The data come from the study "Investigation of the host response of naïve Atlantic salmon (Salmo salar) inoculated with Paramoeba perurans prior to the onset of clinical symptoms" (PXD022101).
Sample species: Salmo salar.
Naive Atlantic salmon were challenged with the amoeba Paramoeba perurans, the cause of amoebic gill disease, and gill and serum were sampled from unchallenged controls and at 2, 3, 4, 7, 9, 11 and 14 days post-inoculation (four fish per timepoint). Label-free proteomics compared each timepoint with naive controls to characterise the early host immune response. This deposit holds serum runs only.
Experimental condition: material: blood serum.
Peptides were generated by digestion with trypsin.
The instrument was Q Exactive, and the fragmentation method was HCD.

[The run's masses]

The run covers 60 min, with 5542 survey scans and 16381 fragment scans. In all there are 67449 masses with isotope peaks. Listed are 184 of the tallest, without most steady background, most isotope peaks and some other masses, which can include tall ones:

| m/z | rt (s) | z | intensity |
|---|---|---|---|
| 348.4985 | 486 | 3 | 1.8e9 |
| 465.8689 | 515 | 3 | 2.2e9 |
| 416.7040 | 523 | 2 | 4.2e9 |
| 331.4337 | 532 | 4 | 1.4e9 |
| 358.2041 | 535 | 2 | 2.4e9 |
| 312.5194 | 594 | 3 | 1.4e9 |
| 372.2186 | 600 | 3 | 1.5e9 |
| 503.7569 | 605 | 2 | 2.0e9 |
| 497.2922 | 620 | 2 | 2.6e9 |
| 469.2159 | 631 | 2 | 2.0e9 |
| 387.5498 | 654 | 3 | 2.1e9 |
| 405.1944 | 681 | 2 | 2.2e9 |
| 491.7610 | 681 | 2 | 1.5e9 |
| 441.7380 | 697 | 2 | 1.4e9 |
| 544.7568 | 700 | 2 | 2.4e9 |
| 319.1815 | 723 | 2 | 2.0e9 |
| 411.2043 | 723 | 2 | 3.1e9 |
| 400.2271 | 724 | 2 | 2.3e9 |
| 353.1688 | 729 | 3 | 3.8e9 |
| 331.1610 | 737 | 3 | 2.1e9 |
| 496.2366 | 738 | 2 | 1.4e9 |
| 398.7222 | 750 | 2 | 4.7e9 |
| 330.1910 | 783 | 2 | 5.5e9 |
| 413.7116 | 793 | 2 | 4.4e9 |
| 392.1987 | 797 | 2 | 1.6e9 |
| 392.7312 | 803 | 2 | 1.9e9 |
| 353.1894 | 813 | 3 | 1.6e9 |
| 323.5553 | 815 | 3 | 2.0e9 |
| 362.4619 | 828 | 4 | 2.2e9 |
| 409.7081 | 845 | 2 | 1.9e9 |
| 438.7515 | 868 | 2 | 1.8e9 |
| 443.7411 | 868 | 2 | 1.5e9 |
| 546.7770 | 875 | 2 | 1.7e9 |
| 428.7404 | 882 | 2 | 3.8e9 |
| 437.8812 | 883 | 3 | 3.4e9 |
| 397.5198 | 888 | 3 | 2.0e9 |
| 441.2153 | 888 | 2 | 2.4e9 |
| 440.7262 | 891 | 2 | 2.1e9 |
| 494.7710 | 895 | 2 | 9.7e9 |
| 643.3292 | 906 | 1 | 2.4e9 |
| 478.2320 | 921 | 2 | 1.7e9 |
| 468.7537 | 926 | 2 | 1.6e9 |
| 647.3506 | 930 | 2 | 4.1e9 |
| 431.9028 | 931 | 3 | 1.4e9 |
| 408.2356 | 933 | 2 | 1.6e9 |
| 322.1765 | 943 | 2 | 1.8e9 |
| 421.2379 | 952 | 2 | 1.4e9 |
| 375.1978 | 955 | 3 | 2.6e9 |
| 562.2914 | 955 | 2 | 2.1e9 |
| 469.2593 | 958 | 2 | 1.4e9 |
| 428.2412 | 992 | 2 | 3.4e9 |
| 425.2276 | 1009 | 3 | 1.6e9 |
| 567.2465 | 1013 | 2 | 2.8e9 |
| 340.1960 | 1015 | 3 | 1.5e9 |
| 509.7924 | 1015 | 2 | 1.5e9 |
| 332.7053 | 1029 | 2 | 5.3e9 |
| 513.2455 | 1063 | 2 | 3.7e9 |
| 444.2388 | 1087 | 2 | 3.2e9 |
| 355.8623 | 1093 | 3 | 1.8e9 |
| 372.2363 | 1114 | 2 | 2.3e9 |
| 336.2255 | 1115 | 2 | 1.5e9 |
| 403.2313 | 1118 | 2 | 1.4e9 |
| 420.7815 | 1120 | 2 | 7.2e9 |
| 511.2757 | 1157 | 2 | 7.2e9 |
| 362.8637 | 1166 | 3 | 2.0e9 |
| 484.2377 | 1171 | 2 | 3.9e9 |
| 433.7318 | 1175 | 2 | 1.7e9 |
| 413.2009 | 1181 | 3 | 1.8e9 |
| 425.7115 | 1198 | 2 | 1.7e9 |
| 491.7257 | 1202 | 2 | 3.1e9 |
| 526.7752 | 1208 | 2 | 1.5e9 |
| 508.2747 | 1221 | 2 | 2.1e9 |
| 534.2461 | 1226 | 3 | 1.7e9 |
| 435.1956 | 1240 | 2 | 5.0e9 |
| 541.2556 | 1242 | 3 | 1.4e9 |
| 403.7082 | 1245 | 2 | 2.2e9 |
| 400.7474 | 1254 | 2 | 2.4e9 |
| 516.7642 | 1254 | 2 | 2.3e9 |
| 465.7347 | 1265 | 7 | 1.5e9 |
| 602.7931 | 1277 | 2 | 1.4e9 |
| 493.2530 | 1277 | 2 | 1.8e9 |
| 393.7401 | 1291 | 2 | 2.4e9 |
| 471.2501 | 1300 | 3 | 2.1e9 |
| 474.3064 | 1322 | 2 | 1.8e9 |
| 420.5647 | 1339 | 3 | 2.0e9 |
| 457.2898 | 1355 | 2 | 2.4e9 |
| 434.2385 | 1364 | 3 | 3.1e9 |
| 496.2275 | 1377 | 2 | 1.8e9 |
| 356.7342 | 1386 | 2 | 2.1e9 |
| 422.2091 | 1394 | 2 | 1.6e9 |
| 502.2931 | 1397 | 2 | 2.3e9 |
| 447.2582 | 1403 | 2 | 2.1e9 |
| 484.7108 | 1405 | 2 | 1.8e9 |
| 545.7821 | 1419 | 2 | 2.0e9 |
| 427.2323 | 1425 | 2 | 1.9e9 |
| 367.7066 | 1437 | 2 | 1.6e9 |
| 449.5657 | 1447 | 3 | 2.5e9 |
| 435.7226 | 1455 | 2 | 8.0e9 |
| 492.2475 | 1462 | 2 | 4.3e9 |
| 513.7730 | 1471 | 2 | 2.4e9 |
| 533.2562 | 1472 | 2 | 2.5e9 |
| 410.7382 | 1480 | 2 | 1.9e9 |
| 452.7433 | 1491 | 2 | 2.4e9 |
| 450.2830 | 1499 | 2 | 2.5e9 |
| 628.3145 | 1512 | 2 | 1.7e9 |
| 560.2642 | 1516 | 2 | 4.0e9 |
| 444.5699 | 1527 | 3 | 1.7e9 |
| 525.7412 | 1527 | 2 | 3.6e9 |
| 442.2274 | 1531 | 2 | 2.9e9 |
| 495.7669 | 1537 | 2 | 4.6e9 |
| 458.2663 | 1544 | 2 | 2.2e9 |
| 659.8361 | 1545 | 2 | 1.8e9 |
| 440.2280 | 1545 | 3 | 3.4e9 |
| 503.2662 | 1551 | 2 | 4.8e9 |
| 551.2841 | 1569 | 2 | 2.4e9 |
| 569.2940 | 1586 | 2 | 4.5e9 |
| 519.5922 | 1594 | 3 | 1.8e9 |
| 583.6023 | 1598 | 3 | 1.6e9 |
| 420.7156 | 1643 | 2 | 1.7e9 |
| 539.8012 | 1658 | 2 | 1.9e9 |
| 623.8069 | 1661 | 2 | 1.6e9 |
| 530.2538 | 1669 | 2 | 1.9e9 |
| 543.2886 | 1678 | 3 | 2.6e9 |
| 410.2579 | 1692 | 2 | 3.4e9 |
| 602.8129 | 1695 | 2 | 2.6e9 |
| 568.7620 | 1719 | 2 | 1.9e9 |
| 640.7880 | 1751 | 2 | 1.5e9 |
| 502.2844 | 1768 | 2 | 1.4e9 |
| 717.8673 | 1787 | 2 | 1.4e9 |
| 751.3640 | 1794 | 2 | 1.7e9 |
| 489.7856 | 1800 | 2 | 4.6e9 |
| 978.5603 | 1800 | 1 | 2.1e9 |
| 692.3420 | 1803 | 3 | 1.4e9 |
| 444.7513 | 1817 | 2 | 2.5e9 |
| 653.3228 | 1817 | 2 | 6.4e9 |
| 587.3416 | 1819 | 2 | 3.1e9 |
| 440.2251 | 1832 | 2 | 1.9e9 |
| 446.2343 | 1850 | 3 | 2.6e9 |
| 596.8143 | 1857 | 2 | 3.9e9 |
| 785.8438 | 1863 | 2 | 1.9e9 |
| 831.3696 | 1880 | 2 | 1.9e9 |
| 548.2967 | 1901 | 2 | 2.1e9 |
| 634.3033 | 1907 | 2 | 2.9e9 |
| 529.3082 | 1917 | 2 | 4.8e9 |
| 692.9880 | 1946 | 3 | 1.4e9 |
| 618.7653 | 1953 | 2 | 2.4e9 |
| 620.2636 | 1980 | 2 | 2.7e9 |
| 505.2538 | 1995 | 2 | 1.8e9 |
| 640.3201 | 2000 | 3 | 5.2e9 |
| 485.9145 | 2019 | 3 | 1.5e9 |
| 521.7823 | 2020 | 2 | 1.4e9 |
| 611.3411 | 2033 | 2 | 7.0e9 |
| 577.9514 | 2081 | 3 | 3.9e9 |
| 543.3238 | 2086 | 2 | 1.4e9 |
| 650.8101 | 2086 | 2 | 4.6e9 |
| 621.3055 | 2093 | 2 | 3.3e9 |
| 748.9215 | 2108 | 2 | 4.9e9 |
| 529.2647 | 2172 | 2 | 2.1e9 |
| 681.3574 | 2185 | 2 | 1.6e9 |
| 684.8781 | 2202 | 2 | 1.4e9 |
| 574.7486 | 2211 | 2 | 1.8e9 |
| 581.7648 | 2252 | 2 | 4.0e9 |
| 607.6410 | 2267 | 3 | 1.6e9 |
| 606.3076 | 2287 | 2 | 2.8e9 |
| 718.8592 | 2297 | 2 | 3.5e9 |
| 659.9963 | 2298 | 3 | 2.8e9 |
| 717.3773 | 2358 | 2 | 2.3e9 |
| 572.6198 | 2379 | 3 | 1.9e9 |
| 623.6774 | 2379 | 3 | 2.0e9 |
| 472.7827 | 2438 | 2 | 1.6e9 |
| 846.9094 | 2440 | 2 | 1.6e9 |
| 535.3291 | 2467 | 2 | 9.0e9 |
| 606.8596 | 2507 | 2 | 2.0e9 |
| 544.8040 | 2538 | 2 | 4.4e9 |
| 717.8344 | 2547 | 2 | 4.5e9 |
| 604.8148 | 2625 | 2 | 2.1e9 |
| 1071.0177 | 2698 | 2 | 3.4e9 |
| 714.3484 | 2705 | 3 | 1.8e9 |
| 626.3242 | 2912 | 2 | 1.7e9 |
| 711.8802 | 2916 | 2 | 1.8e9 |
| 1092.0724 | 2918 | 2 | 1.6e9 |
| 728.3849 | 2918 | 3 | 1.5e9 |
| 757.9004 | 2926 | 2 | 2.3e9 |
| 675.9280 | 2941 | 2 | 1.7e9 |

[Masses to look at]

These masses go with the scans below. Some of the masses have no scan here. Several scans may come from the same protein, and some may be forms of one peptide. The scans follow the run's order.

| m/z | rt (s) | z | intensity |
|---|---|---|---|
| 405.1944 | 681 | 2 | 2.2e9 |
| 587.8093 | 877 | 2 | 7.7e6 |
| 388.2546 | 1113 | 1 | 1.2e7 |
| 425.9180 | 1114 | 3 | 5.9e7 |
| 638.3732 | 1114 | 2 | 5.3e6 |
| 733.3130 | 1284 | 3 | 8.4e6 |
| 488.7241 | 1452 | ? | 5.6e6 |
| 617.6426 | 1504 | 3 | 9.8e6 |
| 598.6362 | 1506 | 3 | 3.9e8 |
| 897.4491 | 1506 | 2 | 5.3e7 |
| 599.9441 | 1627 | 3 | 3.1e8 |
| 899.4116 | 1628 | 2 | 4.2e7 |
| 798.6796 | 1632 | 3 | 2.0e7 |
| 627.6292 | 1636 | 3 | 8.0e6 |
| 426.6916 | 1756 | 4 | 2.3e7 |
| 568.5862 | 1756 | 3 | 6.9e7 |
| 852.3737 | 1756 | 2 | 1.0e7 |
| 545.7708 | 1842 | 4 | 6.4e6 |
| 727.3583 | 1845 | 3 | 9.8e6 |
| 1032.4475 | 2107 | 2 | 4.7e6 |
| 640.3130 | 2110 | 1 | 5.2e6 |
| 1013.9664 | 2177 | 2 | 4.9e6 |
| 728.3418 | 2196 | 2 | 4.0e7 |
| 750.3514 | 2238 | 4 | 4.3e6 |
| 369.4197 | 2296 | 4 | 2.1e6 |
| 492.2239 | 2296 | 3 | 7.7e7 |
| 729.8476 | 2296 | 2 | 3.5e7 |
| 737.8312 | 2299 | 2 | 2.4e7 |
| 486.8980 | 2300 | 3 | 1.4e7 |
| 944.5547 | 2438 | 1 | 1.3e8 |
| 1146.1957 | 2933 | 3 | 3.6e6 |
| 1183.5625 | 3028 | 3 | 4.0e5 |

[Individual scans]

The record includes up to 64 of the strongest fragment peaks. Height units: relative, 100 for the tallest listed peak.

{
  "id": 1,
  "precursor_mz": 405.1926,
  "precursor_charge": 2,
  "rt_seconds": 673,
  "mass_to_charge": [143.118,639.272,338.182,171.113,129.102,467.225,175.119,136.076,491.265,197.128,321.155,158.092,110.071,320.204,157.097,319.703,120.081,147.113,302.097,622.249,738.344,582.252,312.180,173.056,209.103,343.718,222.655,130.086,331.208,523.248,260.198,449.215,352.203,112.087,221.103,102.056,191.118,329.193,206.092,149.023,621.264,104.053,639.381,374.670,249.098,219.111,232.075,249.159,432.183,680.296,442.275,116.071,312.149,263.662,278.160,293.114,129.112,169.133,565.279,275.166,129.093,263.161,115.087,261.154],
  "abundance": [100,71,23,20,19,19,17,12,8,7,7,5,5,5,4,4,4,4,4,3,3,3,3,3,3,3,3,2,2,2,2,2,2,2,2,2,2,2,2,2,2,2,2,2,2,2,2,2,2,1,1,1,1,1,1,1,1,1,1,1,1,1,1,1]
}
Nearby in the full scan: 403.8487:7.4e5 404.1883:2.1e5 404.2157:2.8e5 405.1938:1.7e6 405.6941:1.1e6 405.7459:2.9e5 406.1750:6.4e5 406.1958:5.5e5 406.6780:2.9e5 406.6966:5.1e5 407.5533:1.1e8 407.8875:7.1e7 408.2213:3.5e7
Peak assignments: immonium E 102.056, immonium R-17 112.087, internal-VG-28 129.102, immonium Y 136.076, a2 143.118, internal-VG 157.097, y1-17 158.092, b2 171.113, internal-GD 173.056, y1 175.119, internal-EY 293.114, internal-GDE 302.097, y2-17 321.155, y2 338.182, y3-18 449.215, y3 467.225, y4 582.252, y5-18 621.264, y5-17 622.249, y5 639.272, y6 738.344
First choice: AVGDEYR 99%

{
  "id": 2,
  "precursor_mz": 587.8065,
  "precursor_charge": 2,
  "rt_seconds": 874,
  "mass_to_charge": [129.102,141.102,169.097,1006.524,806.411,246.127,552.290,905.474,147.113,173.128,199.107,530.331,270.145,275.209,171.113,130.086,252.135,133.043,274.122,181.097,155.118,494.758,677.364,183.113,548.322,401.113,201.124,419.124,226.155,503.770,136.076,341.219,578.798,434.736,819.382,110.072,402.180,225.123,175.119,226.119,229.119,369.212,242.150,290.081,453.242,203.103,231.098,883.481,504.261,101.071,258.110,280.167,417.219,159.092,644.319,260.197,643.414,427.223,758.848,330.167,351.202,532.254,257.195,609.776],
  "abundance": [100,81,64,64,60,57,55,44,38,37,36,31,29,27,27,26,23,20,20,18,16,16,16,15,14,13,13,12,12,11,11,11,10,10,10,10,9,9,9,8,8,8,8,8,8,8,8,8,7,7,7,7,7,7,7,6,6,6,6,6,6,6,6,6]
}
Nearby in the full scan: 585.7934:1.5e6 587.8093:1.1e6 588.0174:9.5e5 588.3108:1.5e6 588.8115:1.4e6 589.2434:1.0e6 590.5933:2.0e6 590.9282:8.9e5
Peak assignments: y1-18 129.102, y1-17 130.086, immonium C(cam) 133.043, a2 141.102, y1 147.113, b2 169.097, internal-PT-28 171.113, internal-TV-28 173.128, internal-PT-18 181.097, internal-TV-18 183.113, internal-PT 199.107, internal-TV 201.124, internal-VE 229.119, a3 242.150, internal-C[+57.0215]I-28 246.127, b3-18 252.135, y2-18 257.195, b3 270.145, internal-C[+57.0215]I 274.122, y2 275.209, internal-EC[+57.0215] 290.081, internal-TVE 330.167, a4 341.219, b4-18 351.202, b4 369.212, internal-EEC[+57.0215]-18 401.113, internal-EEC[+57.0215] 419.124, y7(2+) 453.242, y8-18(2+) 494.758, y8(2+) 503.770, y4 548.322, y9(2+) 552.290, precursor-18(2+) 578.798, y5 677.364, y6 806.411, y7 905.474, y8 1006.524
First choice: APTVEEC[+57.0215]IKK 90%

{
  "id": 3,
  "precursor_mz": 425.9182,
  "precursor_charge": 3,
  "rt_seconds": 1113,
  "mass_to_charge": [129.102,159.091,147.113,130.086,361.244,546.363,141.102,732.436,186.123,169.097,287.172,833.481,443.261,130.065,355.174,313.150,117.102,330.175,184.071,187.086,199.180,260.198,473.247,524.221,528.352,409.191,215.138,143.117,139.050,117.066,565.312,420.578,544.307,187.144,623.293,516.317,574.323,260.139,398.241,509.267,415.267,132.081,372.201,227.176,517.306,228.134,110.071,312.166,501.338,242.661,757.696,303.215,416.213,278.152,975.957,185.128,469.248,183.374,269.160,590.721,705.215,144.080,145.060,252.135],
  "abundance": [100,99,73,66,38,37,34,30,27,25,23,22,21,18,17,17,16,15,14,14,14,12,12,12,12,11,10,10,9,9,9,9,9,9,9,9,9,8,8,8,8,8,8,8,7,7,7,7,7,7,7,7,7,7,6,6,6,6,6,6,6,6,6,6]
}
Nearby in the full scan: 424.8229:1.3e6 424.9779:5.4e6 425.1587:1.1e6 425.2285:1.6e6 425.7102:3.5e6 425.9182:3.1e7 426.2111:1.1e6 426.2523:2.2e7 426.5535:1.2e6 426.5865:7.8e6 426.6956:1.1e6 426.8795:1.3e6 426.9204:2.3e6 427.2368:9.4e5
Peak assignments: internal-GS-28 117.066, y1-18 129.102, y1-17 130.086, internal-GS 145.060, y1 147.113, immonium W 159.091, b2-17 169.097, b2 186.123, internal-LT-28 187.144, internal-LT 215.138, y2 260.198, internal-K[+57.0215]T-18 269.160, internal-K[+57.0215]T 287.172, b4-18 312.166, b4-17 313.150, b4 330.175, y3 361.244, internal-WK[+57.0215] 372.201, a5 415.267, b5 443.261, internal-TWK[+57.0215] 473.247, a6 516.317, y4-18 528.352, b6 544.307, y4 546.363, b10(2+) 565.312, y10(2+) 574.323, y5 732.436, y6 833.481
First choice: KGSGLTWK[+57.0215]TLK 90%

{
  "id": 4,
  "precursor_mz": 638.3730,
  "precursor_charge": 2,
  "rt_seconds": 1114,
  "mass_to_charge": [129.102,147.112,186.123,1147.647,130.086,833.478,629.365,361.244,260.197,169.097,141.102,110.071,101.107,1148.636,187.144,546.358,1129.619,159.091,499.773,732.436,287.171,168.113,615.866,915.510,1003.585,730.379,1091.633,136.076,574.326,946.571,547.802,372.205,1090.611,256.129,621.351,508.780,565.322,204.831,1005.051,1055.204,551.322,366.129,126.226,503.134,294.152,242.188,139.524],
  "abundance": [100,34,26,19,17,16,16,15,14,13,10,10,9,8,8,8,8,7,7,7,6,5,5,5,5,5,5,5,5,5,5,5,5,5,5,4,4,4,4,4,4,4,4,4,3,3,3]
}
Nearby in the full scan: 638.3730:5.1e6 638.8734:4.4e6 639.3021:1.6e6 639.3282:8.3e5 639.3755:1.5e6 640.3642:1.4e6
The same neutral mass as scan 3, in a different charge state and at about the same time. The peaks in common include scan 3's b10(2+), y1, y2, y3, y4, y5, y6 and y10(2+).
Peak assignments: a1 101.107, y1-18 129.102, y1-17 130.086, y1 147.112, immonium W 159.091, b2-18 168.113, b2-17 169.097, b2 186.123, b3-17 256.129, y2 260.197, internal-K[+57.0215]T 287.171, y3 361.244, b9-18(2+) 499.773, b9(2+) 508.780, y4 546.358, b10(2+) 565.322, y10(2+) 574.326, precursor-18(2+) 629.365, b7 730.379, y5 732.436, y6 833.478, b8 915.510, y7 946.571, y8 1003.585, y9 1090.611, b10 1129.619, y10 1147.647
First choice: KGSGLTWK[+57.0215]TLK 90%

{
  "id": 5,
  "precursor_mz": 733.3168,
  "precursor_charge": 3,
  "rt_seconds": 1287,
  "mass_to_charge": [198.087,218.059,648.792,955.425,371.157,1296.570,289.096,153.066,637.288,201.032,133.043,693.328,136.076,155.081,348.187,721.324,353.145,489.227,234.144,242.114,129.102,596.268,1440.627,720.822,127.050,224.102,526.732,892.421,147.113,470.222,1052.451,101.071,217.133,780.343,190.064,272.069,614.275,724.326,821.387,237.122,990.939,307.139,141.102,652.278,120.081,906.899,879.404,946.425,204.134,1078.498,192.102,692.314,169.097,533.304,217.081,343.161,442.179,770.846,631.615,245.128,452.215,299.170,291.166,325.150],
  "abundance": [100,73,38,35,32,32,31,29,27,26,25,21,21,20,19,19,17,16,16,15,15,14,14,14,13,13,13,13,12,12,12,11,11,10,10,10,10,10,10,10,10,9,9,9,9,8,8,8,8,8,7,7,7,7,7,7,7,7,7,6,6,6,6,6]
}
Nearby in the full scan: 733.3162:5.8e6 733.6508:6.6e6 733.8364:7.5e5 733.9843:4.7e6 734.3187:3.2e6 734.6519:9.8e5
Peak assignments: immonium Q 101.071, immonium F 120.081, y1-18 129.102, immonium C(cam) 133.043, y1 147.113, a2 190.064, y2 204.134, b2 218.059, internal-PGS-18 224.102, internal-PGS 242.114, b3 289.096, y3 291.166, y4 348.187, internal-PGSE 371.157, internal-PGSEV 470.222, y9(2+) 526.732, y5 533.304, y18(3+) 637.288, y11(2+) 648.792, y12(2+) 692.314, y6 693.328, y13(2+) 720.822, y13(2+) isotope 721.324, y7 821.387, y8 892.421, y17(2+) 906.899, y18-18(2+) 946.425, y18(2+) 955.425, y19(2+) 990.939, y9 1052.451, y11 1296.570, y13 1440.627
First choice: GC[+57.0215]APGSEVGSPFC[+57.0215]AQC[+57.0215]K[+57.0215]GSGK 90%

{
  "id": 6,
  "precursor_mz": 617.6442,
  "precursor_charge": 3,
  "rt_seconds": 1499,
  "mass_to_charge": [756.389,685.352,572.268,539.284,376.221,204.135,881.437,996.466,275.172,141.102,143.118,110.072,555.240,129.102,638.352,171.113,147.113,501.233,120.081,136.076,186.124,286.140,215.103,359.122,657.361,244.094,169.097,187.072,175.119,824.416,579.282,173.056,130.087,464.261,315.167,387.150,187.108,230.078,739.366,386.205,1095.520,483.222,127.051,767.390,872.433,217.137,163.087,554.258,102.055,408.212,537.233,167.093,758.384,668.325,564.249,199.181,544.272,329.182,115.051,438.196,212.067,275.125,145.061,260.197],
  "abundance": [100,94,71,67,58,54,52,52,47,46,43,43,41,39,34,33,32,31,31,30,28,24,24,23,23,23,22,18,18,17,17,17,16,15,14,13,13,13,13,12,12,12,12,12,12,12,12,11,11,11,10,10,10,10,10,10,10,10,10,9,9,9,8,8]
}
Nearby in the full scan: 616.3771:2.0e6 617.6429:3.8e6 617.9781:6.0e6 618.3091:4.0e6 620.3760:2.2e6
Peak assignments: immonium E 102.055, internal-GG 115.051, y1-18 129.102, y1-17 130.087, immonium Y 136.076, internal-AV-28 143.118, internal-DG-28 145.061, y1 147.113, internal-AV 171.113, internal-DG 173.056, b1 186.124, internal-AD 187.072, y2-17 187.108, y2 204.135, internal-VD 215.103, internal-DGG 230.078, internal-GGE 244.094, y3 275.172, internal-AVD 286.140, b2 315.167, internal-DGGE 359.122, y4 376.221, b3 386.205, internal-EADA 387.150, b4-18 483.222, b4 501.233, y5 539.284, a5 544.272, b5-18 554.258, b5-17 555.240, b5 572.268, y6 638.352, a6 657.361, b6-17 668.325, b6 685.352, b7-17 739.366, b7 756.389, y7 767.390, y8 824.416, y9 881.437, y10 996.466
First choice: [+57.0215]-KEADAIAVDGGEVYTAGK 80%; or K[+57.0215]EADAIAVDGGEVYTAGK 5%

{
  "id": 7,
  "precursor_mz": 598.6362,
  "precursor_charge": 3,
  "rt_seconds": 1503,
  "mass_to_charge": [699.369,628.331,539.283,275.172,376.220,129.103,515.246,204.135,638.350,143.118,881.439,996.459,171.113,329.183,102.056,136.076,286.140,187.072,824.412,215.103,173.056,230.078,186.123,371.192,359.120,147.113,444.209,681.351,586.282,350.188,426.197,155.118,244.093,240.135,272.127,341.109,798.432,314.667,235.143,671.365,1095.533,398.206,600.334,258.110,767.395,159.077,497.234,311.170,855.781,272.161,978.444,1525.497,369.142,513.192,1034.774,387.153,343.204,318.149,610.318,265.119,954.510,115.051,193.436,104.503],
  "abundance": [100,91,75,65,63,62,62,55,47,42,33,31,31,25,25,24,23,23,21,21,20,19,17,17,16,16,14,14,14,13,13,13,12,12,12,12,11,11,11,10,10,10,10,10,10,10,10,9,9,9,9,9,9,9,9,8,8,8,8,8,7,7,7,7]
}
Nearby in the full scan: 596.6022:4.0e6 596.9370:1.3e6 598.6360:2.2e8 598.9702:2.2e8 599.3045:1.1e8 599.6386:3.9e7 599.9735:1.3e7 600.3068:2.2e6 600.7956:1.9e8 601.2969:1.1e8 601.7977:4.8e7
Peak assignments: immonium E 102.056, internal-GG 115.051, y1-18 129.103, immonium Y 136.076, internal-AV-28 143.118, y1 147.113, internal-AD-28 159.077, internal-AV 171.113, internal-DG 173.056, y2-18 186.123, internal-AD 187.072, y2 204.135, internal-VD 215.103, internal-DGG 230.078, b2-18 240.135, internal-GGE 244.093, internal-ADA 258.110, internal-YT 265.119, internal-VDG 272.127, y3 275.172, internal-AVD 286.140, b3-18 311.170, b6(2+) 314.667, b3 329.183, b7(2+) 350.188, internal-DGGE 359.120, internal-ADAI 371.192, y4 376.220, internal-EADA 387.153, b4-18 426.197, b4 444.209, b5-18 497.234, b5 515.246, y5 539.283, a6 600.334, b6-18 610.318, b6 628.331, y6 638.350, b7-18 681.351, b7 699.369, y7 767.395, b8 798.432, y8 824.412, y9 881.439, y10-18 978.444, y10 996.459, y11 1095.533
First choice: KEADAIAVDGGEVYTAGK 99%

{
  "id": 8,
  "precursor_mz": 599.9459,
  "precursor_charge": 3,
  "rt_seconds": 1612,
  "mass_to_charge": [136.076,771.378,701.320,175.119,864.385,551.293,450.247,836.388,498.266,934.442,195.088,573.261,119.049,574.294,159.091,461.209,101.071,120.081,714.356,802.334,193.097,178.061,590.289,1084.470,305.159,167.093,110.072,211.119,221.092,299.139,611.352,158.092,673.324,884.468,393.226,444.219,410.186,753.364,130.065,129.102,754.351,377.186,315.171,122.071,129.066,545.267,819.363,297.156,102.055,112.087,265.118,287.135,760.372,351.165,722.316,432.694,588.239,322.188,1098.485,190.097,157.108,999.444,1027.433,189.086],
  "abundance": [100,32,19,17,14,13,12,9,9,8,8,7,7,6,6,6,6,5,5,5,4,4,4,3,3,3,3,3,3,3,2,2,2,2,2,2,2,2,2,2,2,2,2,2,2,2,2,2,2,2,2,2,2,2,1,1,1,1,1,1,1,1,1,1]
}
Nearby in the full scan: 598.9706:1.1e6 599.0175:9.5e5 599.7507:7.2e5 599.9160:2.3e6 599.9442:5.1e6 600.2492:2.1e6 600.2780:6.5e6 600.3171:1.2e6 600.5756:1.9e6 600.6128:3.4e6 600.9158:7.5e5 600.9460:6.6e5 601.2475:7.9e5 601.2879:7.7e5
Peak assignments: immonium Q 101.071, immonium E 102.055, immonium R-17 112.087, immonium F 120.081, internal-GA 129.066, immonium Y 136.076, y1-18 157.108, b3(2+) 158.092, y1 175.119, internal-YG-28 193.097, b2-17 211.119, internal-YG 221.092, internal-YT 265.118, b5(2+) 287.135, y2-17 305.159, y2 322.188, b6(2+) 351.165, y7-18(2+) 377.186, y3 393.226, b7(2+) 432.694, b4 444.219, y4 450.247, a5 545.267, y5 551.293, b5 573.261, a6 673.324, b6 701.320, y6 714.356, y7-18 753.364, y7-17 754.351, y7 771.378, a7 836.388, b7 864.385, y8 934.442, b9 1084.470
First choice: ARSEEQYYGYTGAFR 99%

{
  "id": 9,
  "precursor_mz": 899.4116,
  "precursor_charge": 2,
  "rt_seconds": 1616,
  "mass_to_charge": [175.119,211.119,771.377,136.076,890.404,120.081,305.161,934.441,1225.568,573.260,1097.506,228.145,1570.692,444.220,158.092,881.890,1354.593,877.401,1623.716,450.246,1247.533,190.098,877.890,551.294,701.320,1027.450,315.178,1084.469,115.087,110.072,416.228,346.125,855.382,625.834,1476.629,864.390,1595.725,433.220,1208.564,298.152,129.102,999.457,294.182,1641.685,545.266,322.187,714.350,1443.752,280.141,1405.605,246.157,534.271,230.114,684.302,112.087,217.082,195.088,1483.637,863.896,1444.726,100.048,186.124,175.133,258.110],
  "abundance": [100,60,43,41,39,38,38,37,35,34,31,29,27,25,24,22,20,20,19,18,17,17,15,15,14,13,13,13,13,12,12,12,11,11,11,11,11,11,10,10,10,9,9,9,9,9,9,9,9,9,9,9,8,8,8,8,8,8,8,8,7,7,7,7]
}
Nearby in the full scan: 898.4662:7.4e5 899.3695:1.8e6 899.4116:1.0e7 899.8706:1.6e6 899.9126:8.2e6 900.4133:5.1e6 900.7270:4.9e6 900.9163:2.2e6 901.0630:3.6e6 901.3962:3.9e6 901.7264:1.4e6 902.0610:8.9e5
Same neutral mass as scan 8, at another charge and at about the same time. Recurring here: scan 8's b9, y1, y2, y4, y5, y6, y7 and y8.
Peak assignments: immonium R-17 112.087, immonium F 120.081, immonium Y 136.076, y1-17 158.092, y1 175.119, b2-17 211.119, internal-SE 217.082, b2 228.145, internal-TGA 230.114, internal-EQ 258.110, b3-17 298.152, y2-17 305.161, b3 315.178, y2 322.187, internal-SEE 346.125, a4 416.228, y4-17 433.220, b4 444.220, y4 450.246, y5-17 534.271, a5 545.266, y5 551.294, b5 573.260, b6-17 684.302, b6 701.320, y6 714.350, y7 771.377, y14-17(2+) 855.382, y14(2+) 863.896, b7 864.390, precursor-18(2+) 890.404, y8 934.441, a8 999.457, b8 1027.450, b9 1084.469, y9 1097.506, y10 1225.568, b10 1247.533, y11 1354.593, b12 1405.605, b13 1476.629, y12 1483.637, y13 1570.692, b14 1623.716
First choice: ARSEEQYYGYTGAFR 99%

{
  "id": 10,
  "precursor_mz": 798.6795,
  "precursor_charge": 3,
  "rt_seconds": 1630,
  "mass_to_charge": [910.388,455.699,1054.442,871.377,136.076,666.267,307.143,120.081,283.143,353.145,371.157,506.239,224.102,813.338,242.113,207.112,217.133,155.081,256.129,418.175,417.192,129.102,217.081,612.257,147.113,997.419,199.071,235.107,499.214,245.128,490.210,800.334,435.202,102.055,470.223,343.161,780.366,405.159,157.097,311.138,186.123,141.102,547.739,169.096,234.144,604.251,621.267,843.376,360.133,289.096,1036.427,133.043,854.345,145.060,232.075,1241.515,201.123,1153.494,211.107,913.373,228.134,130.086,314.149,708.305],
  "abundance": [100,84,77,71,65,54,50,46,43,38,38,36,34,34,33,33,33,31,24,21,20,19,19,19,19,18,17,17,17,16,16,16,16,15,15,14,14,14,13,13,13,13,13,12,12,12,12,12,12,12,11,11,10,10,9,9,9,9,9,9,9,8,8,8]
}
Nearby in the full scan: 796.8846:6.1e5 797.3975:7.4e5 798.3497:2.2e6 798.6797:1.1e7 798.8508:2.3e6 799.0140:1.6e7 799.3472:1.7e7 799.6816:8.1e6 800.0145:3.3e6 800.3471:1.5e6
Peak assignments: immonium E 102.055, immonium F 120.081, y1-18 129.102, y1-17 130.086, immonium C(cam) 133.043, immonium Y 136.076, internal-AP-28 141.102, internal-GS 145.060, y1 147.113, internal-PG 155.081, internal-VG 157.097, internal-AP 169.096, internal-SE-18 199.071, internal-FS-28 207.112, internal-SE 217.081, internal-PF-28 217.133, internal-PGS-18 224.102, internal-C[+57.0215]A 232.075, internal-FS 235.107, internal-PGS 242.113, internal-PF 245.128, a2 283.143, internal-QC[+57.0215] 289.096, y2 307.143, b2 311.138, internal-C[+57.0215]AQ 360.133, internal-PGSE 371.157, internal-PFC[+57.0215] 405.159, y3-18 417.192, y3-17 418.175, y3 435.202, y7(2+) 455.699, internal-PGSEV 470.223, y8-18(2+) 490.210, y8(2+) 499.214, y4 506.239, b10-18(2+) 547.739, internal-PFC[+57.0215]AQ 604.251, b11-18(2+) 612.257, b11(2+) 621.267, y5 666.267, b6 800.334, y6 813.338, a7 843.376, b7-17 854.345, b7 871.377, y7 910.388, y8 997.419, y9-18 1036.427, y9 1054.442, b11 1241.515
First choice: YFSK[+57.0215]GC[+57.0215]APGSEVGSPFC[+57.0215]AQC[+57.0215]K 70%; or other 30%

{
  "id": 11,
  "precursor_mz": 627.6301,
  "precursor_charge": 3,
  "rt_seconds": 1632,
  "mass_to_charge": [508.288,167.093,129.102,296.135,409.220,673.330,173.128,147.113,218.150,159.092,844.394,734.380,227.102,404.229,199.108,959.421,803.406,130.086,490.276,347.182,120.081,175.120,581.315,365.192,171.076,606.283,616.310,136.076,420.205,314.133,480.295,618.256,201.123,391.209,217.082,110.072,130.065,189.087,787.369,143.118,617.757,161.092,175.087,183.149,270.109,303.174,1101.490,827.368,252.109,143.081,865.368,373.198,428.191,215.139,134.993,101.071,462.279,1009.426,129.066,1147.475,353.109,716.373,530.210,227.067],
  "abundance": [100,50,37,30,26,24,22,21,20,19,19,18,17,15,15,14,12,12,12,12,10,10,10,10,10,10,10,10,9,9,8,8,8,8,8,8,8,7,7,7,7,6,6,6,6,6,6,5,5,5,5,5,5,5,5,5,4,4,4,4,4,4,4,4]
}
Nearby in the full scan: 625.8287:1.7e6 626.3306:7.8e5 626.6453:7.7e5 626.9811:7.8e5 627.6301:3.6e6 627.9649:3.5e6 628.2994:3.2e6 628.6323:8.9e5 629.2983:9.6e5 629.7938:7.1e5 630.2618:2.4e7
Peak assignments: immonium H 110.072, y1-18 129.102, y1-17 130.086, y1 147.113, immonium W 159.092, internal-ST-28 161.092, a1 167.093, internal-ST-18 171.076, internal-ST 189.087, internal-PE-28 199.108, y2-17 201.123, internal-TI 215.139, internal-ES 217.082, y2 218.150, internal-PE 227.102, internal-GPD 270.109, b2 296.135, b5(2+) 303.174, internal-PES 314.133, b3-18 391.209, y3 404.229, b3 409.220, a4 480.295, b4-18 490.276, b4 508.288, internal-PESTD 530.210, y5 616.310, y6 673.330, b6-18 716.373, b6 734.380, y7 787.369, b7-18 803.406, y8-17 827.368, y8 844.394, y9 959.421
First choice: H[+57.0215]TIVPESTDGNGPDWAK 40%; or [+57.0215]-HTIVPESTDGNGPDWAK 30%; or other 30%

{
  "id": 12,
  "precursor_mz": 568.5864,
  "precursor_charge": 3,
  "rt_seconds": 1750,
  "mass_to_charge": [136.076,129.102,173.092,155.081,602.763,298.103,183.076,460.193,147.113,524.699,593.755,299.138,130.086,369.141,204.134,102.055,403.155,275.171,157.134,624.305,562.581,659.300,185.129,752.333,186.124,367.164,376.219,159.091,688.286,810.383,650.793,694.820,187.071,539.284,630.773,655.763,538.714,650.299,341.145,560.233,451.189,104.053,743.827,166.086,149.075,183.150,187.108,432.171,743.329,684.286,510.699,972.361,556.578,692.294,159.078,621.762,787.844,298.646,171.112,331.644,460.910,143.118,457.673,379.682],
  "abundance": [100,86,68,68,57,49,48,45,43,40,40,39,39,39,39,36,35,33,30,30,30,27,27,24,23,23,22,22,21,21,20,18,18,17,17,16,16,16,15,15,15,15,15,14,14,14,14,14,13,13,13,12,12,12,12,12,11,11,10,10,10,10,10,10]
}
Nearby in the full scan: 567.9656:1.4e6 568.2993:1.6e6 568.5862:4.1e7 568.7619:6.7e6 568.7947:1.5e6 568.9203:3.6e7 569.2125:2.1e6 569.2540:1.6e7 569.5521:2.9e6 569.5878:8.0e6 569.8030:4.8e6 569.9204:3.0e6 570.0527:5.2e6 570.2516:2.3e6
Relative to scan 7, this peptide measures about 90.15 Da lighter. Recurring here: that scan's y1, y2, y3, y4 and y5.
Peak assignments: a1 102.055, y1-18 129.102, y1-17 130.086, immonium Y 136.076, internal-AV-28 143.118, y1 147.113, internal-AI-28 157.134, internal-AD-28 159.078, internal-AV 171.112, a2 173.092, b2-18 183.076, internal-AI 185.129, y2-18 186.124, internal-AD 187.071, y2-17 187.108, y2 204.134, y3 275.171, b3-18 298.103, b4-18 369.141, y4 376.219, y9-18(2+) 451.189, y9(2+) 460.193, y5 539.284, precursor-18(3+) 562.581, y12-18(2+) 593.755, y12(2+) 602.763, y13-18(2+) 650.299, y13-17(2+) 650.793, y13(2+) 659.300, y14(2+) 694.820, y15-18(2+) 743.329, y15-17(2+) 743.827, y15(2+) 752.333, y16(2+) 787.844
First choice: EADAIAVDGGEVYTAGK and a calcium ion in place of two protons (+37.947 Da), position not fixed by the fragments 90%

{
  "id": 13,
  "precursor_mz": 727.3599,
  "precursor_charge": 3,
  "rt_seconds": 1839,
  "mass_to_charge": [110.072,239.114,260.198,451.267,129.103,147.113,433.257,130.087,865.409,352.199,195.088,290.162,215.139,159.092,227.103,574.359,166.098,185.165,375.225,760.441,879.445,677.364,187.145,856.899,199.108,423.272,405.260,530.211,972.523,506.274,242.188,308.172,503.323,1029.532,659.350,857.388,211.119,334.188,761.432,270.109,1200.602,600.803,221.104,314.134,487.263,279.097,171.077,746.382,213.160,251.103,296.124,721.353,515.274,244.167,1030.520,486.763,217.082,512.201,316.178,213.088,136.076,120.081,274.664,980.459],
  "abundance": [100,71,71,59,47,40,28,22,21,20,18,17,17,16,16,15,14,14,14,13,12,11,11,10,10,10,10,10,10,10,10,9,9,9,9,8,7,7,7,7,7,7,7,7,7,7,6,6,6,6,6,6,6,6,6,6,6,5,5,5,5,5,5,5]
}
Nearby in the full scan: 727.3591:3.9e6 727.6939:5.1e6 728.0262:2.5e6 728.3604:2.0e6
Peak assignments: immonium H 110.072, y1-18 129.103, y1-17 130.087, y1 147.113, immonium W 159.092, internal-IV-28 185.165, internal-TI-28 187.145, internal-PE-28 199.108, a2 211.119, internal-PD 213.088, internal-IV 213.160, internal-TI 215.139, internal-ES 217.082, b2-18 221.104, internal-PE 227.103, b2 239.114, y2-18 242.188, y2 260.198, internal-GPD 270.109, b5(2+) 274.664, internal-PES-18 296.124, internal-PES 314.134, b3-18 334.188, b3 352.199, y3 375.225, a4 423.272, b4-18 433.257, b4 451.267, y8(2+) 486.763, y8(2+) isotope 487.263, y4 503.323, y9(2+) 515.274, internal-PESTD 530.211, y5 574.359, y11(2+) 600.803, b6-18 659.350, b6 677.364, precursor-18(3+) 721.353, b7-18 746.382, y6 760.441, y16-17(2+) 856.899, y16(2+) 865.409, y8 972.523, y9 1029.532, y11 1200.602
First choice: HTIVPESTDGNGPDWAKDLK 99%

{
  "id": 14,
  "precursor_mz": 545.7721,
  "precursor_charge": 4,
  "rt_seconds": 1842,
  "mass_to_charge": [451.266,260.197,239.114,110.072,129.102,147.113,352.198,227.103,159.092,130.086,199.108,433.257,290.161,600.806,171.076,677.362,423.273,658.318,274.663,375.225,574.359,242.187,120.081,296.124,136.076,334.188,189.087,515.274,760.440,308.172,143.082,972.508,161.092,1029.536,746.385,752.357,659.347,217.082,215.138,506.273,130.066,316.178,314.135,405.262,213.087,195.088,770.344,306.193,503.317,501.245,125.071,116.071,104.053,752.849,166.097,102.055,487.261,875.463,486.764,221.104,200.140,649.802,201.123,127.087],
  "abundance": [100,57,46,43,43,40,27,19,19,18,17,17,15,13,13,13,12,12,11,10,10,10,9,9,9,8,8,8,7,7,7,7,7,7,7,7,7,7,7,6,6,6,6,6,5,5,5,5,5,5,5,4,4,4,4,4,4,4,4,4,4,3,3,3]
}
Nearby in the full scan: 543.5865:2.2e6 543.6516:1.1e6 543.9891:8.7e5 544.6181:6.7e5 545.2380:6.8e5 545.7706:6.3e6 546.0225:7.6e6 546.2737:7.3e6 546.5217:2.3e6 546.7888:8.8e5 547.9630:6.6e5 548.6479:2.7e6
The same neutral mass as scan 13, in a different charge state and at about the same time. The peaks in common include that scan's y4, y5, y6, y8, y8(2+), y9, y9(2+) and y11(2+).
Peak assignments: immonium E 102.055, immonium H 110.072, y1-18 129.102, y1-17 130.086, y1 147.113, immonium W 159.092, internal-ST-28 161.092, internal-ST-18 171.076, internal-ST 189.087, internal-PE-28 199.108, internal-AK 200.140, internal-PD 213.087, internal-TI 215.138, internal-ES 217.082, b2-18 221.104, internal-PE 227.103, b2 239.114, y2-18 242.187, y2 260.197, b5(2+) 274.663, internal-PES-18 296.124, internal-PES 314.135, b3-18 334.188, b3 352.198, y3 375.225, a4 423.273, b4-18 433.257, b4 451.266, y8(2+) 486.764, y8(2+) isotope 487.261, internal-DWAK 501.245, y4 503.317, y9(2+) 515.274, y5 574.359, y11(2+) 600.806, y12-17(2+) 649.802, y12(2+) 658.318, b6-18 659.347, b6 677.362, b7-18 746.385, y14(2+) 752.357, y6 760.440, y7 875.463, y8 972.508, y9 1029.536
First choice: HTIVPESTDGNGPDWAKDLK 99%

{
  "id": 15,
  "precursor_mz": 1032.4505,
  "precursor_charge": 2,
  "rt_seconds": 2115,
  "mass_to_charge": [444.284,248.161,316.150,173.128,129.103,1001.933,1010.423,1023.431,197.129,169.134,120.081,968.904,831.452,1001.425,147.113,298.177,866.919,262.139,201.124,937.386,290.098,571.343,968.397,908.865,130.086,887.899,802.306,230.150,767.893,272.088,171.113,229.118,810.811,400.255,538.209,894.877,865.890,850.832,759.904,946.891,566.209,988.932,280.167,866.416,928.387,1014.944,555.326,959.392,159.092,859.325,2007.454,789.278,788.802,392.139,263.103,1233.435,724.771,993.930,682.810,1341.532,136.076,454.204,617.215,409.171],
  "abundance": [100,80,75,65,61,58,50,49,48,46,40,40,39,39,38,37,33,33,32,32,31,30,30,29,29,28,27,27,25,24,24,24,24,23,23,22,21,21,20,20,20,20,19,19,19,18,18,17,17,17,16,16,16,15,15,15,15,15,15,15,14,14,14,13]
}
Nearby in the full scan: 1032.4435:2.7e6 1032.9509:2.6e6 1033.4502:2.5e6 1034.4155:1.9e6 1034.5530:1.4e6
Peak assignments: immonium F 120.081, y1-18 129.103, y1-17 130.086, y1 147.113, y2-18 230.150, y2 248.161, b3-18 272.088, internal-PVT-18 280.167, b3 290.098, internal-PVT 298.177, y4 444.284, b5 566.209, y8 831.452, y15(2+) 887.899, y17(2+) 988.932, b10 1233.435
First choice: SSDFELLC[+57.0215]QDGTTQPVTK with a calcium ion in place of two protons (+37.947 Da); the site is not settled 40%; or other 60%

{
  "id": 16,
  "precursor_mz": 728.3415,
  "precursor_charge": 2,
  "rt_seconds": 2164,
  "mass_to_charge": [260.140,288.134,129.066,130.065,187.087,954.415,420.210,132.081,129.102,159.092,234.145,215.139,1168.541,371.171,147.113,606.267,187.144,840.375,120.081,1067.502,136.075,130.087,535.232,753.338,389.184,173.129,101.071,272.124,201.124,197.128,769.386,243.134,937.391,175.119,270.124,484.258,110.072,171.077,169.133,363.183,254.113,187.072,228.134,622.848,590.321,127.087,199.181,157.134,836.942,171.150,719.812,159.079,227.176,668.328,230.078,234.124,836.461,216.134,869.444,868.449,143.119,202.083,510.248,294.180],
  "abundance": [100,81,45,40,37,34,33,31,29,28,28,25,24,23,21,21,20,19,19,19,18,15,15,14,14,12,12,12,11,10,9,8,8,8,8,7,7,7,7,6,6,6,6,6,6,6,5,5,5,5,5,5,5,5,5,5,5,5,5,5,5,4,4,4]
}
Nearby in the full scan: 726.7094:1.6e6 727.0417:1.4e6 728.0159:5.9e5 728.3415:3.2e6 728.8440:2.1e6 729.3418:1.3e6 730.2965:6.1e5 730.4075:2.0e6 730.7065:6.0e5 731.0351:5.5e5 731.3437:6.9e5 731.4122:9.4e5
Peak assignments: immonium F 120.081, y1-18 129.102, y1-17 130.087, y1 147.113, immonium W 159.092, internal-AD 187.072, internal-TI-28 187.144, internal-TI-18 197.128, internal-NS 202.083, internal-TI 215.139, y2-18 216.134, internal-IN 228.134, y2 234.145, a2 260.140, b2-18 270.124, b2 288.134, y3 363.183, b3-18 371.171, b3 389.184, y4 420.210, b4-18 484.258, y5 535.232, y6 606.267, y7 753.338, y8 840.375, y9-17 937.391, y9 954.415, y10 1067.502, y11 1168.541
First choice: TWTINSFADGESK 99%

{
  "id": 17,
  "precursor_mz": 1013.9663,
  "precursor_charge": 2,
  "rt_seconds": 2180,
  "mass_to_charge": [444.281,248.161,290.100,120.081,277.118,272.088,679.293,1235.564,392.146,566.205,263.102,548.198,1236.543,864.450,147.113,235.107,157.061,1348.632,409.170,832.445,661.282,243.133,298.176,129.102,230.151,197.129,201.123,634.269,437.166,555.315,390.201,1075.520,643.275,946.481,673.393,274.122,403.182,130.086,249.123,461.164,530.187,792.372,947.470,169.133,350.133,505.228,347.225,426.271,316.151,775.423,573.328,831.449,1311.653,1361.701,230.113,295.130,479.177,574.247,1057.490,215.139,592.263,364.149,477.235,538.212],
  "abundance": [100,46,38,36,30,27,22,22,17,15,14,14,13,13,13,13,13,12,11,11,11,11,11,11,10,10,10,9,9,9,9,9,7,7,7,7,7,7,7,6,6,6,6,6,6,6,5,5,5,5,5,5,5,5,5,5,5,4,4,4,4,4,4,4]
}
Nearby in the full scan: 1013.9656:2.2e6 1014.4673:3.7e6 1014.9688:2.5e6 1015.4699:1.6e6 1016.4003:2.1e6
Peak assignments: immonium F 120.081, y1-18 129.102, y1-17 130.086, y1 147.113, b2-18 157.061, internal-PV-28 169.133, internal-PV 197.129, internal-VT 201.123, internal-EL-28 215.139, y2-18 230.151, internal-DF-28 235.107, internal-EL 243.133, y2 248.161, internal-FE-28 249.123, internal-DF 263.102, b3-18 272.088, internal-LC[+57.0215] 274.122, internal-FE 277.118, b3 290.100, internal-PVT 298.176, y3 347.225, internal-SDF 350.133, internal-FEL 390.201, internal-DFE 392.146, a4 409.170, y4-18 426.271, b4 437.166, y4 444.281, internal-SDFE 479.177, internal-DFEL 505.228, a5 538.212, b5-18 548.198, y5-18 555.315, b5 566.205, y5 573.328, b6-18 661.282, b6 679.293, y7 775.423, b7 792.372, y8 832.445, y9 947.470, y10 1075.520, y11 1235.564, y12 1348.632
First choice: SSDFELLC[+57.0215]QDGTTQ[+0.9840]PVTK 85%; or SSDFELLC[+57.0215]Q[+0.9840]DGTTQPVTK 10%

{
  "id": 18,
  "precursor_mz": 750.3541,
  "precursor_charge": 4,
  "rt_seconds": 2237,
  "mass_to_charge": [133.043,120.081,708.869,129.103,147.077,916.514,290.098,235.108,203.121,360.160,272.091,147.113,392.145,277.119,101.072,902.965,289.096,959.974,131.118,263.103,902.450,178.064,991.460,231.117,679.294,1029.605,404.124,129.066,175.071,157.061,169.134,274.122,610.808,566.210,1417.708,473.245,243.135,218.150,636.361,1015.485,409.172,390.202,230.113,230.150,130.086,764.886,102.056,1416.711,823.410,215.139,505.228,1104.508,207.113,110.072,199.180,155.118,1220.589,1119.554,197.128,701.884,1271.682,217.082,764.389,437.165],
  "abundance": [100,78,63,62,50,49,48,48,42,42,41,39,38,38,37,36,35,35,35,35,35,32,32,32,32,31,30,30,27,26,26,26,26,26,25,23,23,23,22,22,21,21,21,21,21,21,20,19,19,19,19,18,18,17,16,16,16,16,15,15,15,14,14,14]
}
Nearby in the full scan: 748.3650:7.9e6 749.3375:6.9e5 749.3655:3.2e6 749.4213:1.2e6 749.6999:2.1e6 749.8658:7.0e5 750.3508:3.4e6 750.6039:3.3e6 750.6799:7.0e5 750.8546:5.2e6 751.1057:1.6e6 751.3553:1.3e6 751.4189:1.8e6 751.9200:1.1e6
Compared with scan 17, this peptide measures about 971.47 Da heavier. The peaks in common include that scan's b3, b4, b5, b6 and y1.
Peak assignments: immonium Q 101.072, immonium E 102.056, immonium H 110.072, immonium F 120.081, y1-18 129.103, y1-17 130.086, immonium C(cam) 133.043, a2 147.077, y1 147.113, b2-18 157.061, b2 175.071, y2 218.150, b3-18 272.091, b3 290.098, internal-FEL 390.202, internal-DFE 392.145, internal-C[+57.0215]QD 404.124, a4 409.172, b4 437.165, internal-DFEL 505.228, b5 566.210, y10(2+) 610.808, b6 679.294, y12(2+) 708.869, y13-17(2+) 764.389, y13-17(2+) isotope 764.886, y14(2+) 823.410, y16(2+) 902.450, y17(2+) 959.974, y8 991.460, y18-17(2+) 1015.485, y9 1119.554, y10 1220.589, y12 1416.711, y12 isotope 1417.708
First choice: SSDFELLC[+57.0215]QDGTTQPVTKFSEC[+57.0215]HLAK 99%

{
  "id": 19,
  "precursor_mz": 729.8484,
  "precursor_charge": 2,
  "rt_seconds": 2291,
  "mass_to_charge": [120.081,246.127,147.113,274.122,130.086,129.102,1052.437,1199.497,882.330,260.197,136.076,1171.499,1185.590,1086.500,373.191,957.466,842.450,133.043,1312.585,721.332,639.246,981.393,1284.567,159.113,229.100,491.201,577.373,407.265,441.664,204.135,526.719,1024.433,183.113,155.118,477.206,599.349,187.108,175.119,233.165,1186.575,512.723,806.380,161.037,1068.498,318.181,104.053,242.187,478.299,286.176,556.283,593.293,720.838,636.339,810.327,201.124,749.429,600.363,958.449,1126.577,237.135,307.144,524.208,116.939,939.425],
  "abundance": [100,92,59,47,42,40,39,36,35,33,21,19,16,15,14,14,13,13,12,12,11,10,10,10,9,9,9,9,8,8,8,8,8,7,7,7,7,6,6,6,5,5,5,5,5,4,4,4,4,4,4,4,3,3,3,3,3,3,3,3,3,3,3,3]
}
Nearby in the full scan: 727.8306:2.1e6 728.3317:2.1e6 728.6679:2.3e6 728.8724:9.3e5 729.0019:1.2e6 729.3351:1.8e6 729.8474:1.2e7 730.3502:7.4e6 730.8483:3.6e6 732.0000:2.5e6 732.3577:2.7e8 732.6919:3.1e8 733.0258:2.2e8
Peak assignments: immonium F 120.081, y1-18 129.102, y1-17 130.086, a1 133.043, y1 147.113, y2-18 242.187, a2 246.127, y2 260.197, b2 274.122, internal-VAF 318.181, b3 373.191, y3 407.265, y4 478.299, b4 524.208, y5 577.373, y11(2+) 593.293, b5 639.246, precursor-18(2+) 720.838, precursor-17(2+) 721.332, y7 749.429, b8 882.330, b9 981.393, a10 1024.433, b10 1052.437, y10-18 1068.498, y10 1086.500, a11 1171.499, y11 1185.590, b11 1199.497, b12 1312.585
First choice: C[+57.0215]LVEDAGDVAFIK and a sodium ion in place of a proton (+21.982 Da), position not fixed by the fragments 90%

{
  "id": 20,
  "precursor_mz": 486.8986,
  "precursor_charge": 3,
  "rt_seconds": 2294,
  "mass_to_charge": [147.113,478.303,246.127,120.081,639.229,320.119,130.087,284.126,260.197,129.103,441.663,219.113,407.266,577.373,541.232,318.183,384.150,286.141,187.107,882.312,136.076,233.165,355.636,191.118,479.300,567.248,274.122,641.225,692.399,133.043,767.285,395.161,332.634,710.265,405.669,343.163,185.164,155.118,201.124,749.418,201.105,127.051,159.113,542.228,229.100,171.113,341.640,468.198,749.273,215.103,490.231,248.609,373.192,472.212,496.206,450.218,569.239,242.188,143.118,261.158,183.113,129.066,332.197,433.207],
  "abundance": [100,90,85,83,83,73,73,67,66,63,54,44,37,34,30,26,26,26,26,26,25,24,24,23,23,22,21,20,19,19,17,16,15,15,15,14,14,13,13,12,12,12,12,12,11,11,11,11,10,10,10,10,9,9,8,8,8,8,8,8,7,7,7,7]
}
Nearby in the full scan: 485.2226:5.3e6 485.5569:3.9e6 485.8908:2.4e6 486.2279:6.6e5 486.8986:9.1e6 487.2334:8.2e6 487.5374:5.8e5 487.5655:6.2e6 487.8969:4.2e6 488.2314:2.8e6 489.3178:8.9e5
Same neutral mass as scan 19, at another charge and at about the same time. A modification may sit on another residue here, which would move the fragments between the two sites. The peaks in common include that scan's b2, b3, y1, y2, y3, y4, y5 and y7.
Peak assignments: immonium F 120.081, internal-AG 129.066, y1-18 129.103, y1-17 130.087, a1 133.043, internal-VA-28 143.118, y1 147.113, internal-VA 171.113, internal-DV-28 187.107, internal-AF-28 191.118, internal-DV 215.103, internal-AF 219.113, internal-FI-28 233.165, y2-18 242.188, a2 246.127, y2 260.197, internal-FI 261.158, b2 274.122, internal-DVA 286.141, internal-VAF 318.183, internal-AFI 332.197, internal-AGDV 343.163, b3 373.192, y3 407.266, internal-DVAF 433.207, y4 478.303, y5 577.373, y6 692.399, y7 749.418
First choice: C[+57.0215]LVEDAGDVAFIK + a sodium ion in place of a proton (+21.982 Da) (site open) 90%

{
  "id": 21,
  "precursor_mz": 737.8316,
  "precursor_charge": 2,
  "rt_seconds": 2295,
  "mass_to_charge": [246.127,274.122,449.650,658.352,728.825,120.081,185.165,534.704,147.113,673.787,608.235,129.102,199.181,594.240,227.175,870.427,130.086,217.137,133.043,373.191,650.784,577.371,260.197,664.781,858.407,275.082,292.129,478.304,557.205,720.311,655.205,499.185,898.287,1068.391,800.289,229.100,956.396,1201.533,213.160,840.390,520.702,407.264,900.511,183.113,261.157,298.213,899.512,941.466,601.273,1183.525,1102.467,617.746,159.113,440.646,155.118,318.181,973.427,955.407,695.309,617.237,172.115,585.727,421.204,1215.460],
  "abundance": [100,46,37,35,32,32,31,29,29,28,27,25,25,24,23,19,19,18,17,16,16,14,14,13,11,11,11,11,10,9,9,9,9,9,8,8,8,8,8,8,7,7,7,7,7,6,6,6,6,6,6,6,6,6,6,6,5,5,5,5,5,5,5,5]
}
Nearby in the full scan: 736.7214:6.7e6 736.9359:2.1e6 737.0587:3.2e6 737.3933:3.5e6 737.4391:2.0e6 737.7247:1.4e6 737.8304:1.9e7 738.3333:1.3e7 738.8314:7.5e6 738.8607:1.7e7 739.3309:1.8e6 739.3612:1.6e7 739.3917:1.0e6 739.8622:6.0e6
Relative to scan 19, the neutral mass is about 15.97 Da heavier. Shared peaks include scan 19's b2, b3, y1, y2, y3, y4 and y5. Shifted by that mass: that scan's b5 to 655.205, b8 to 898.287, b10 to 1068.391, b11 to 1215.460, y10 to 1102.467.
Peak assignments: immonium F 120.081, y1-18 129.102, y1-17 130.086, a1 133.043, y1 147.113, internal-LV-28 185.165, internal-LV 213.160, a2 246.127, y2 260.197, internal-FI 261.157, b2 274.122, internal-VAF 318.181, b3 373.191, y3 407.264, y4 478.304, y5 577.371, y11(2+) 601.273, b5 655.205, precursor-18(2+) 728.825, b8 898.287, y9-18 955.407, y9-17 956.396, y9 973.427, b10 1068.391, y10 1102.467, y11-18 1183.525, y11 1201.533, b11 1215.460
First choice: C[+57.0215]LVEDAGDVAFIK and a calcium ion in place of two protons (+37.947 Da), position not fixed by the fragments 90%

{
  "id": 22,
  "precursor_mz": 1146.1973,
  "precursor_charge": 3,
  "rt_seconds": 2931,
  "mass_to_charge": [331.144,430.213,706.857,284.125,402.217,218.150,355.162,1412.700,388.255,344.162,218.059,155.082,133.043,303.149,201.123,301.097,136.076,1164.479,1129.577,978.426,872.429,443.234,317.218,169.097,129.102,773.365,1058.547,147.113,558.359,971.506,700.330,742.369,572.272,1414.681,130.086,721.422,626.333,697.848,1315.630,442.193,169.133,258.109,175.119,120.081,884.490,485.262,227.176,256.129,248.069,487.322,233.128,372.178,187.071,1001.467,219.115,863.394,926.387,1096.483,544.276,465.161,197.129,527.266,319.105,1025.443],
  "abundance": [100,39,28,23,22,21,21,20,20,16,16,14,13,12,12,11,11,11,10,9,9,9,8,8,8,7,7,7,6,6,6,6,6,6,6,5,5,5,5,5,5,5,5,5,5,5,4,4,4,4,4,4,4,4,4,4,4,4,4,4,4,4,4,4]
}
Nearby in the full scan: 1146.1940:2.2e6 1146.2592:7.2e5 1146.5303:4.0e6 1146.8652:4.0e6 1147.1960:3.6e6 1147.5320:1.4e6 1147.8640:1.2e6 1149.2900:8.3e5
Peak assignments: y1-18 129.102, y1-17 130.086, a1 133.043, immonium Y 136.076, y1 147.113, internal-PG 155.082, internal-AP 169.097, internal-VP-28 169.133, internal-DA 187.071, internal-VP 197.129, y2-17 201.123, b2 218.059, y2 218.150, internal-C[+57.0215]S 248.069, internal-SAP 256.129, internal-EQ 258.109, internal-PGE 284.125, internal-C[+57.0215]SA-18 301.097, a3 303.149, y3 317.218, internal-C[+57.0215]SA 319.105, b3 331.144, internal-PVM[+15.9949] 344.162, internal-APGE 355.162, y4 388.255, a4 402.217, b4 430.213, internal-PGEAS 442.193, internal-VPVM[+15.9949] 443.234, internal-YDAD 465.161, y5 487.322, b5 527.266, y6 558.359, internal-PVM[+15.9949]VE 572.272, b6 626.333, y14-18(2+) 697.848, internal-PVM[+15.9949]VEQ 700.330, y14(2+) 706.857, y7 721.422, y15(2+) 742.369, b7 773.365, b8 872.429, y8 884.490, y9 971.506, b9 1001.467, y10 1058.547, y11 1129.577, y13 1315.630, y14 1412.700
First choice: C[+57.0215]GLVPVM[+15.9949]VEQYDADLC[+57.0215]SAPGEASSYYAVAVAK 99%

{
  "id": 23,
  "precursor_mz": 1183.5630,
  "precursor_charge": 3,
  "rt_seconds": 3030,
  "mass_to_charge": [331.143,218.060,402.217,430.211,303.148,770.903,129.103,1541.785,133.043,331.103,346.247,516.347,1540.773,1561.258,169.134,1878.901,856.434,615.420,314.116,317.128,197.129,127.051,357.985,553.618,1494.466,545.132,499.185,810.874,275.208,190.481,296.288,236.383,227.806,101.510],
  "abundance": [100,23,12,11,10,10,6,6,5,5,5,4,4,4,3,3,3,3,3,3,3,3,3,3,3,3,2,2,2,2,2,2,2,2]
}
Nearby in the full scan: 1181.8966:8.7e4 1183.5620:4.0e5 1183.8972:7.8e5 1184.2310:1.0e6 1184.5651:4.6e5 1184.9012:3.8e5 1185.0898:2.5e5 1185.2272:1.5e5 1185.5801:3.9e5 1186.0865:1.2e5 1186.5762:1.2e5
Relative to scan 22, this peptide measures about 112.10 Da heavier. The peaks in common include that scan's b2, b3 and b4.
Peak assignments: y1-18 129.103, a1 133.043, internal-VP-28 169.134, internal-VP 197.129, b2 218.060, y2 275.208, a3 303.148, b3 331.143, y3 346.247, a4 402.217, b4 430.211, y5 516.347, y6 615.420, y15(2+) 770.903, b8 856.434
First choice: C[+57.0215]GLVPVMVEQYDADLC[+57.0215]SAPGEASSYYAVAVAKK 90%

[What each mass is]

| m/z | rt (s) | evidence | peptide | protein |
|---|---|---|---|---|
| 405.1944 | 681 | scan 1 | AVGDEYR | tf1 |
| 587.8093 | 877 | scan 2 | APTVEEC[+57.0215]IKK | tf1 (or a close relative) |
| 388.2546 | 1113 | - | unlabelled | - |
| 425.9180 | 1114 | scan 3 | KGSGLTWK[+57.0215]TLK | tf1 (or a close relative) |
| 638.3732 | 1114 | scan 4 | KGSGLTWK[+57.0215]TLK | tf1 (or a close relative) |
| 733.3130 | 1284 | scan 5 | GC[+57.0215]APGSEVGSPFC[+57.0215]AQC[+57.0215]K[+57.0215]GSGK | tf1 (or a close relative) |
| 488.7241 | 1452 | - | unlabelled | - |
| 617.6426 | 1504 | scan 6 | [+57.0215]-KEADAIAVDGGEVYTAGK (site uncertain) | tf1 (or a close relative) |
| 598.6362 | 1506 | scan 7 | KEADAIAVDGGEVYTAGK | tf1 (or a close relative) |
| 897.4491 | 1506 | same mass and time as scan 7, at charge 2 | KEADAIAVDGGEVYTAGK | tf1 (or a close relative) |
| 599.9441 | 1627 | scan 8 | ARSEEQYYGYTGAFR | tf1 (or a close relative) |
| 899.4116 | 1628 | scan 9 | ARSEEQYYGYTGAFR | tf1 (or a close relative) |
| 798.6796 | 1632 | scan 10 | YFSK[+57.0215]GC[+57.0215]APGSEVGSPFC[+57.0215]AQC[+57.0215]K (uncertain) | tf1 (or a close relative), if the peptide is right |
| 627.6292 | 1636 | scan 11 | H[+57.0215]TIVPESTDGNGPDWAK (only a guess) | tf1 (or a close relative), if the peptide is right |
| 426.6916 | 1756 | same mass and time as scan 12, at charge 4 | EADAIAVDGGEVYTAGK plus a calcium ion in place of two protons (+37.947 Da), site not determined | tf1 (or a close relative) |
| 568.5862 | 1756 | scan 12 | EADAIAVDGGEVYTAGK with a calcium ion in place of two protons (+37.947 Da) (unlocalised) | tf1 (or a close relative) |
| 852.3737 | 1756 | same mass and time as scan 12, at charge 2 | EADAIAVDGGEVYTAGK with a calcium ion in place of two protons (+37.947 Da); the site is not settled | tf1 (or a close relative) |
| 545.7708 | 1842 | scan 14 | HTIVPESTDGNGPDWAKDLK | tf1 (or a close relative) |
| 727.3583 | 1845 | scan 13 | HTIVPESTDGNGPDWAKDLK | tf1 (or a close relative) |
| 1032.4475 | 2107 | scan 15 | SSDFELLC[+57.0215]QDGTTQPVTK, carrying a calcium ion in place of two protons (+37.947 Da) at an undetermined site (only a guess) | tf1 (or a close relative), if the peptide is right |
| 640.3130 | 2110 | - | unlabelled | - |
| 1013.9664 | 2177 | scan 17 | SSDFELLC[+57.0215]QDGTTQ[+0.9840]PVTK (site uncertain) | tf1 (or a close relative) |
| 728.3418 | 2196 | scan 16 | TWTINSFADGESK | tf1 (or a close relative) |
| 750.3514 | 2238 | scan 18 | SSDFELLC[+57.0215]QDGTTQPVTKFSEC[+57.0215]HLAK | tf1 (or a close relative) |
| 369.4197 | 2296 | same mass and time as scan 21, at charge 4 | C[+57.0215]LVEDAGDVAFIK with a calcium ion in place of two protons (+37.947 Da) (unlocalised) | tf1 (or a close relative) |
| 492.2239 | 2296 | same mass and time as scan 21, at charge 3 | C[+57.0215]LVEDAGDVAFIK with a calcium ion in place of two protons (+37.947 Da); the site is not settled | tf1 (or a close relative) |
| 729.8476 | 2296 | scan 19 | C[+57.0215]LVEDAGDVAFIK and a sodium ion in place of a proton (+21.982 Da), position not fixed by the fragments | tf1 (or a close relative) |
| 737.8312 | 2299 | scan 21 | C[+57.0215]LVEDAGDVAFIK with a calcium ion in place of two protons (+37.947 Da) (unlocalised) | tf1 (or a close relative) |
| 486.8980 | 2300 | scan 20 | C[+57.0215]LVEDAGDVAFIK with a sodium ion in place of a proton (+21.982 Da); the site is not settled | tf1 (or a close relative) |
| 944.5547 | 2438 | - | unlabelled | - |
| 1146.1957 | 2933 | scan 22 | C[+57.0215]GLVPVM[+15.9949]VEQYDADLC[+57.0215]SAPGEASSYYAVAVAK | tf1 (or a close relative) |
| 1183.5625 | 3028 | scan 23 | C[+57.0215]GLVPVMVEQYDADLC[+57.0215]SAPGEASSYYAVAVAKK | tf1 (or a close relative) |

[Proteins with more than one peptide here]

- Scans 1, 2, 3, 4, 5, 6, 7, 8, 9, 12, 13, 14, 16, 17, 18, 19, 20, 21, 22 and 23: 14 peptides of Serotransferrin-1 (tf1, P80426). These scans cover residues 355-367, 373-382, 386-446, 484-511 and 514-587 of its 690 residues. 13 of the peptides could also come from a close relative. Scans 10, 11 and 15 may belong here too.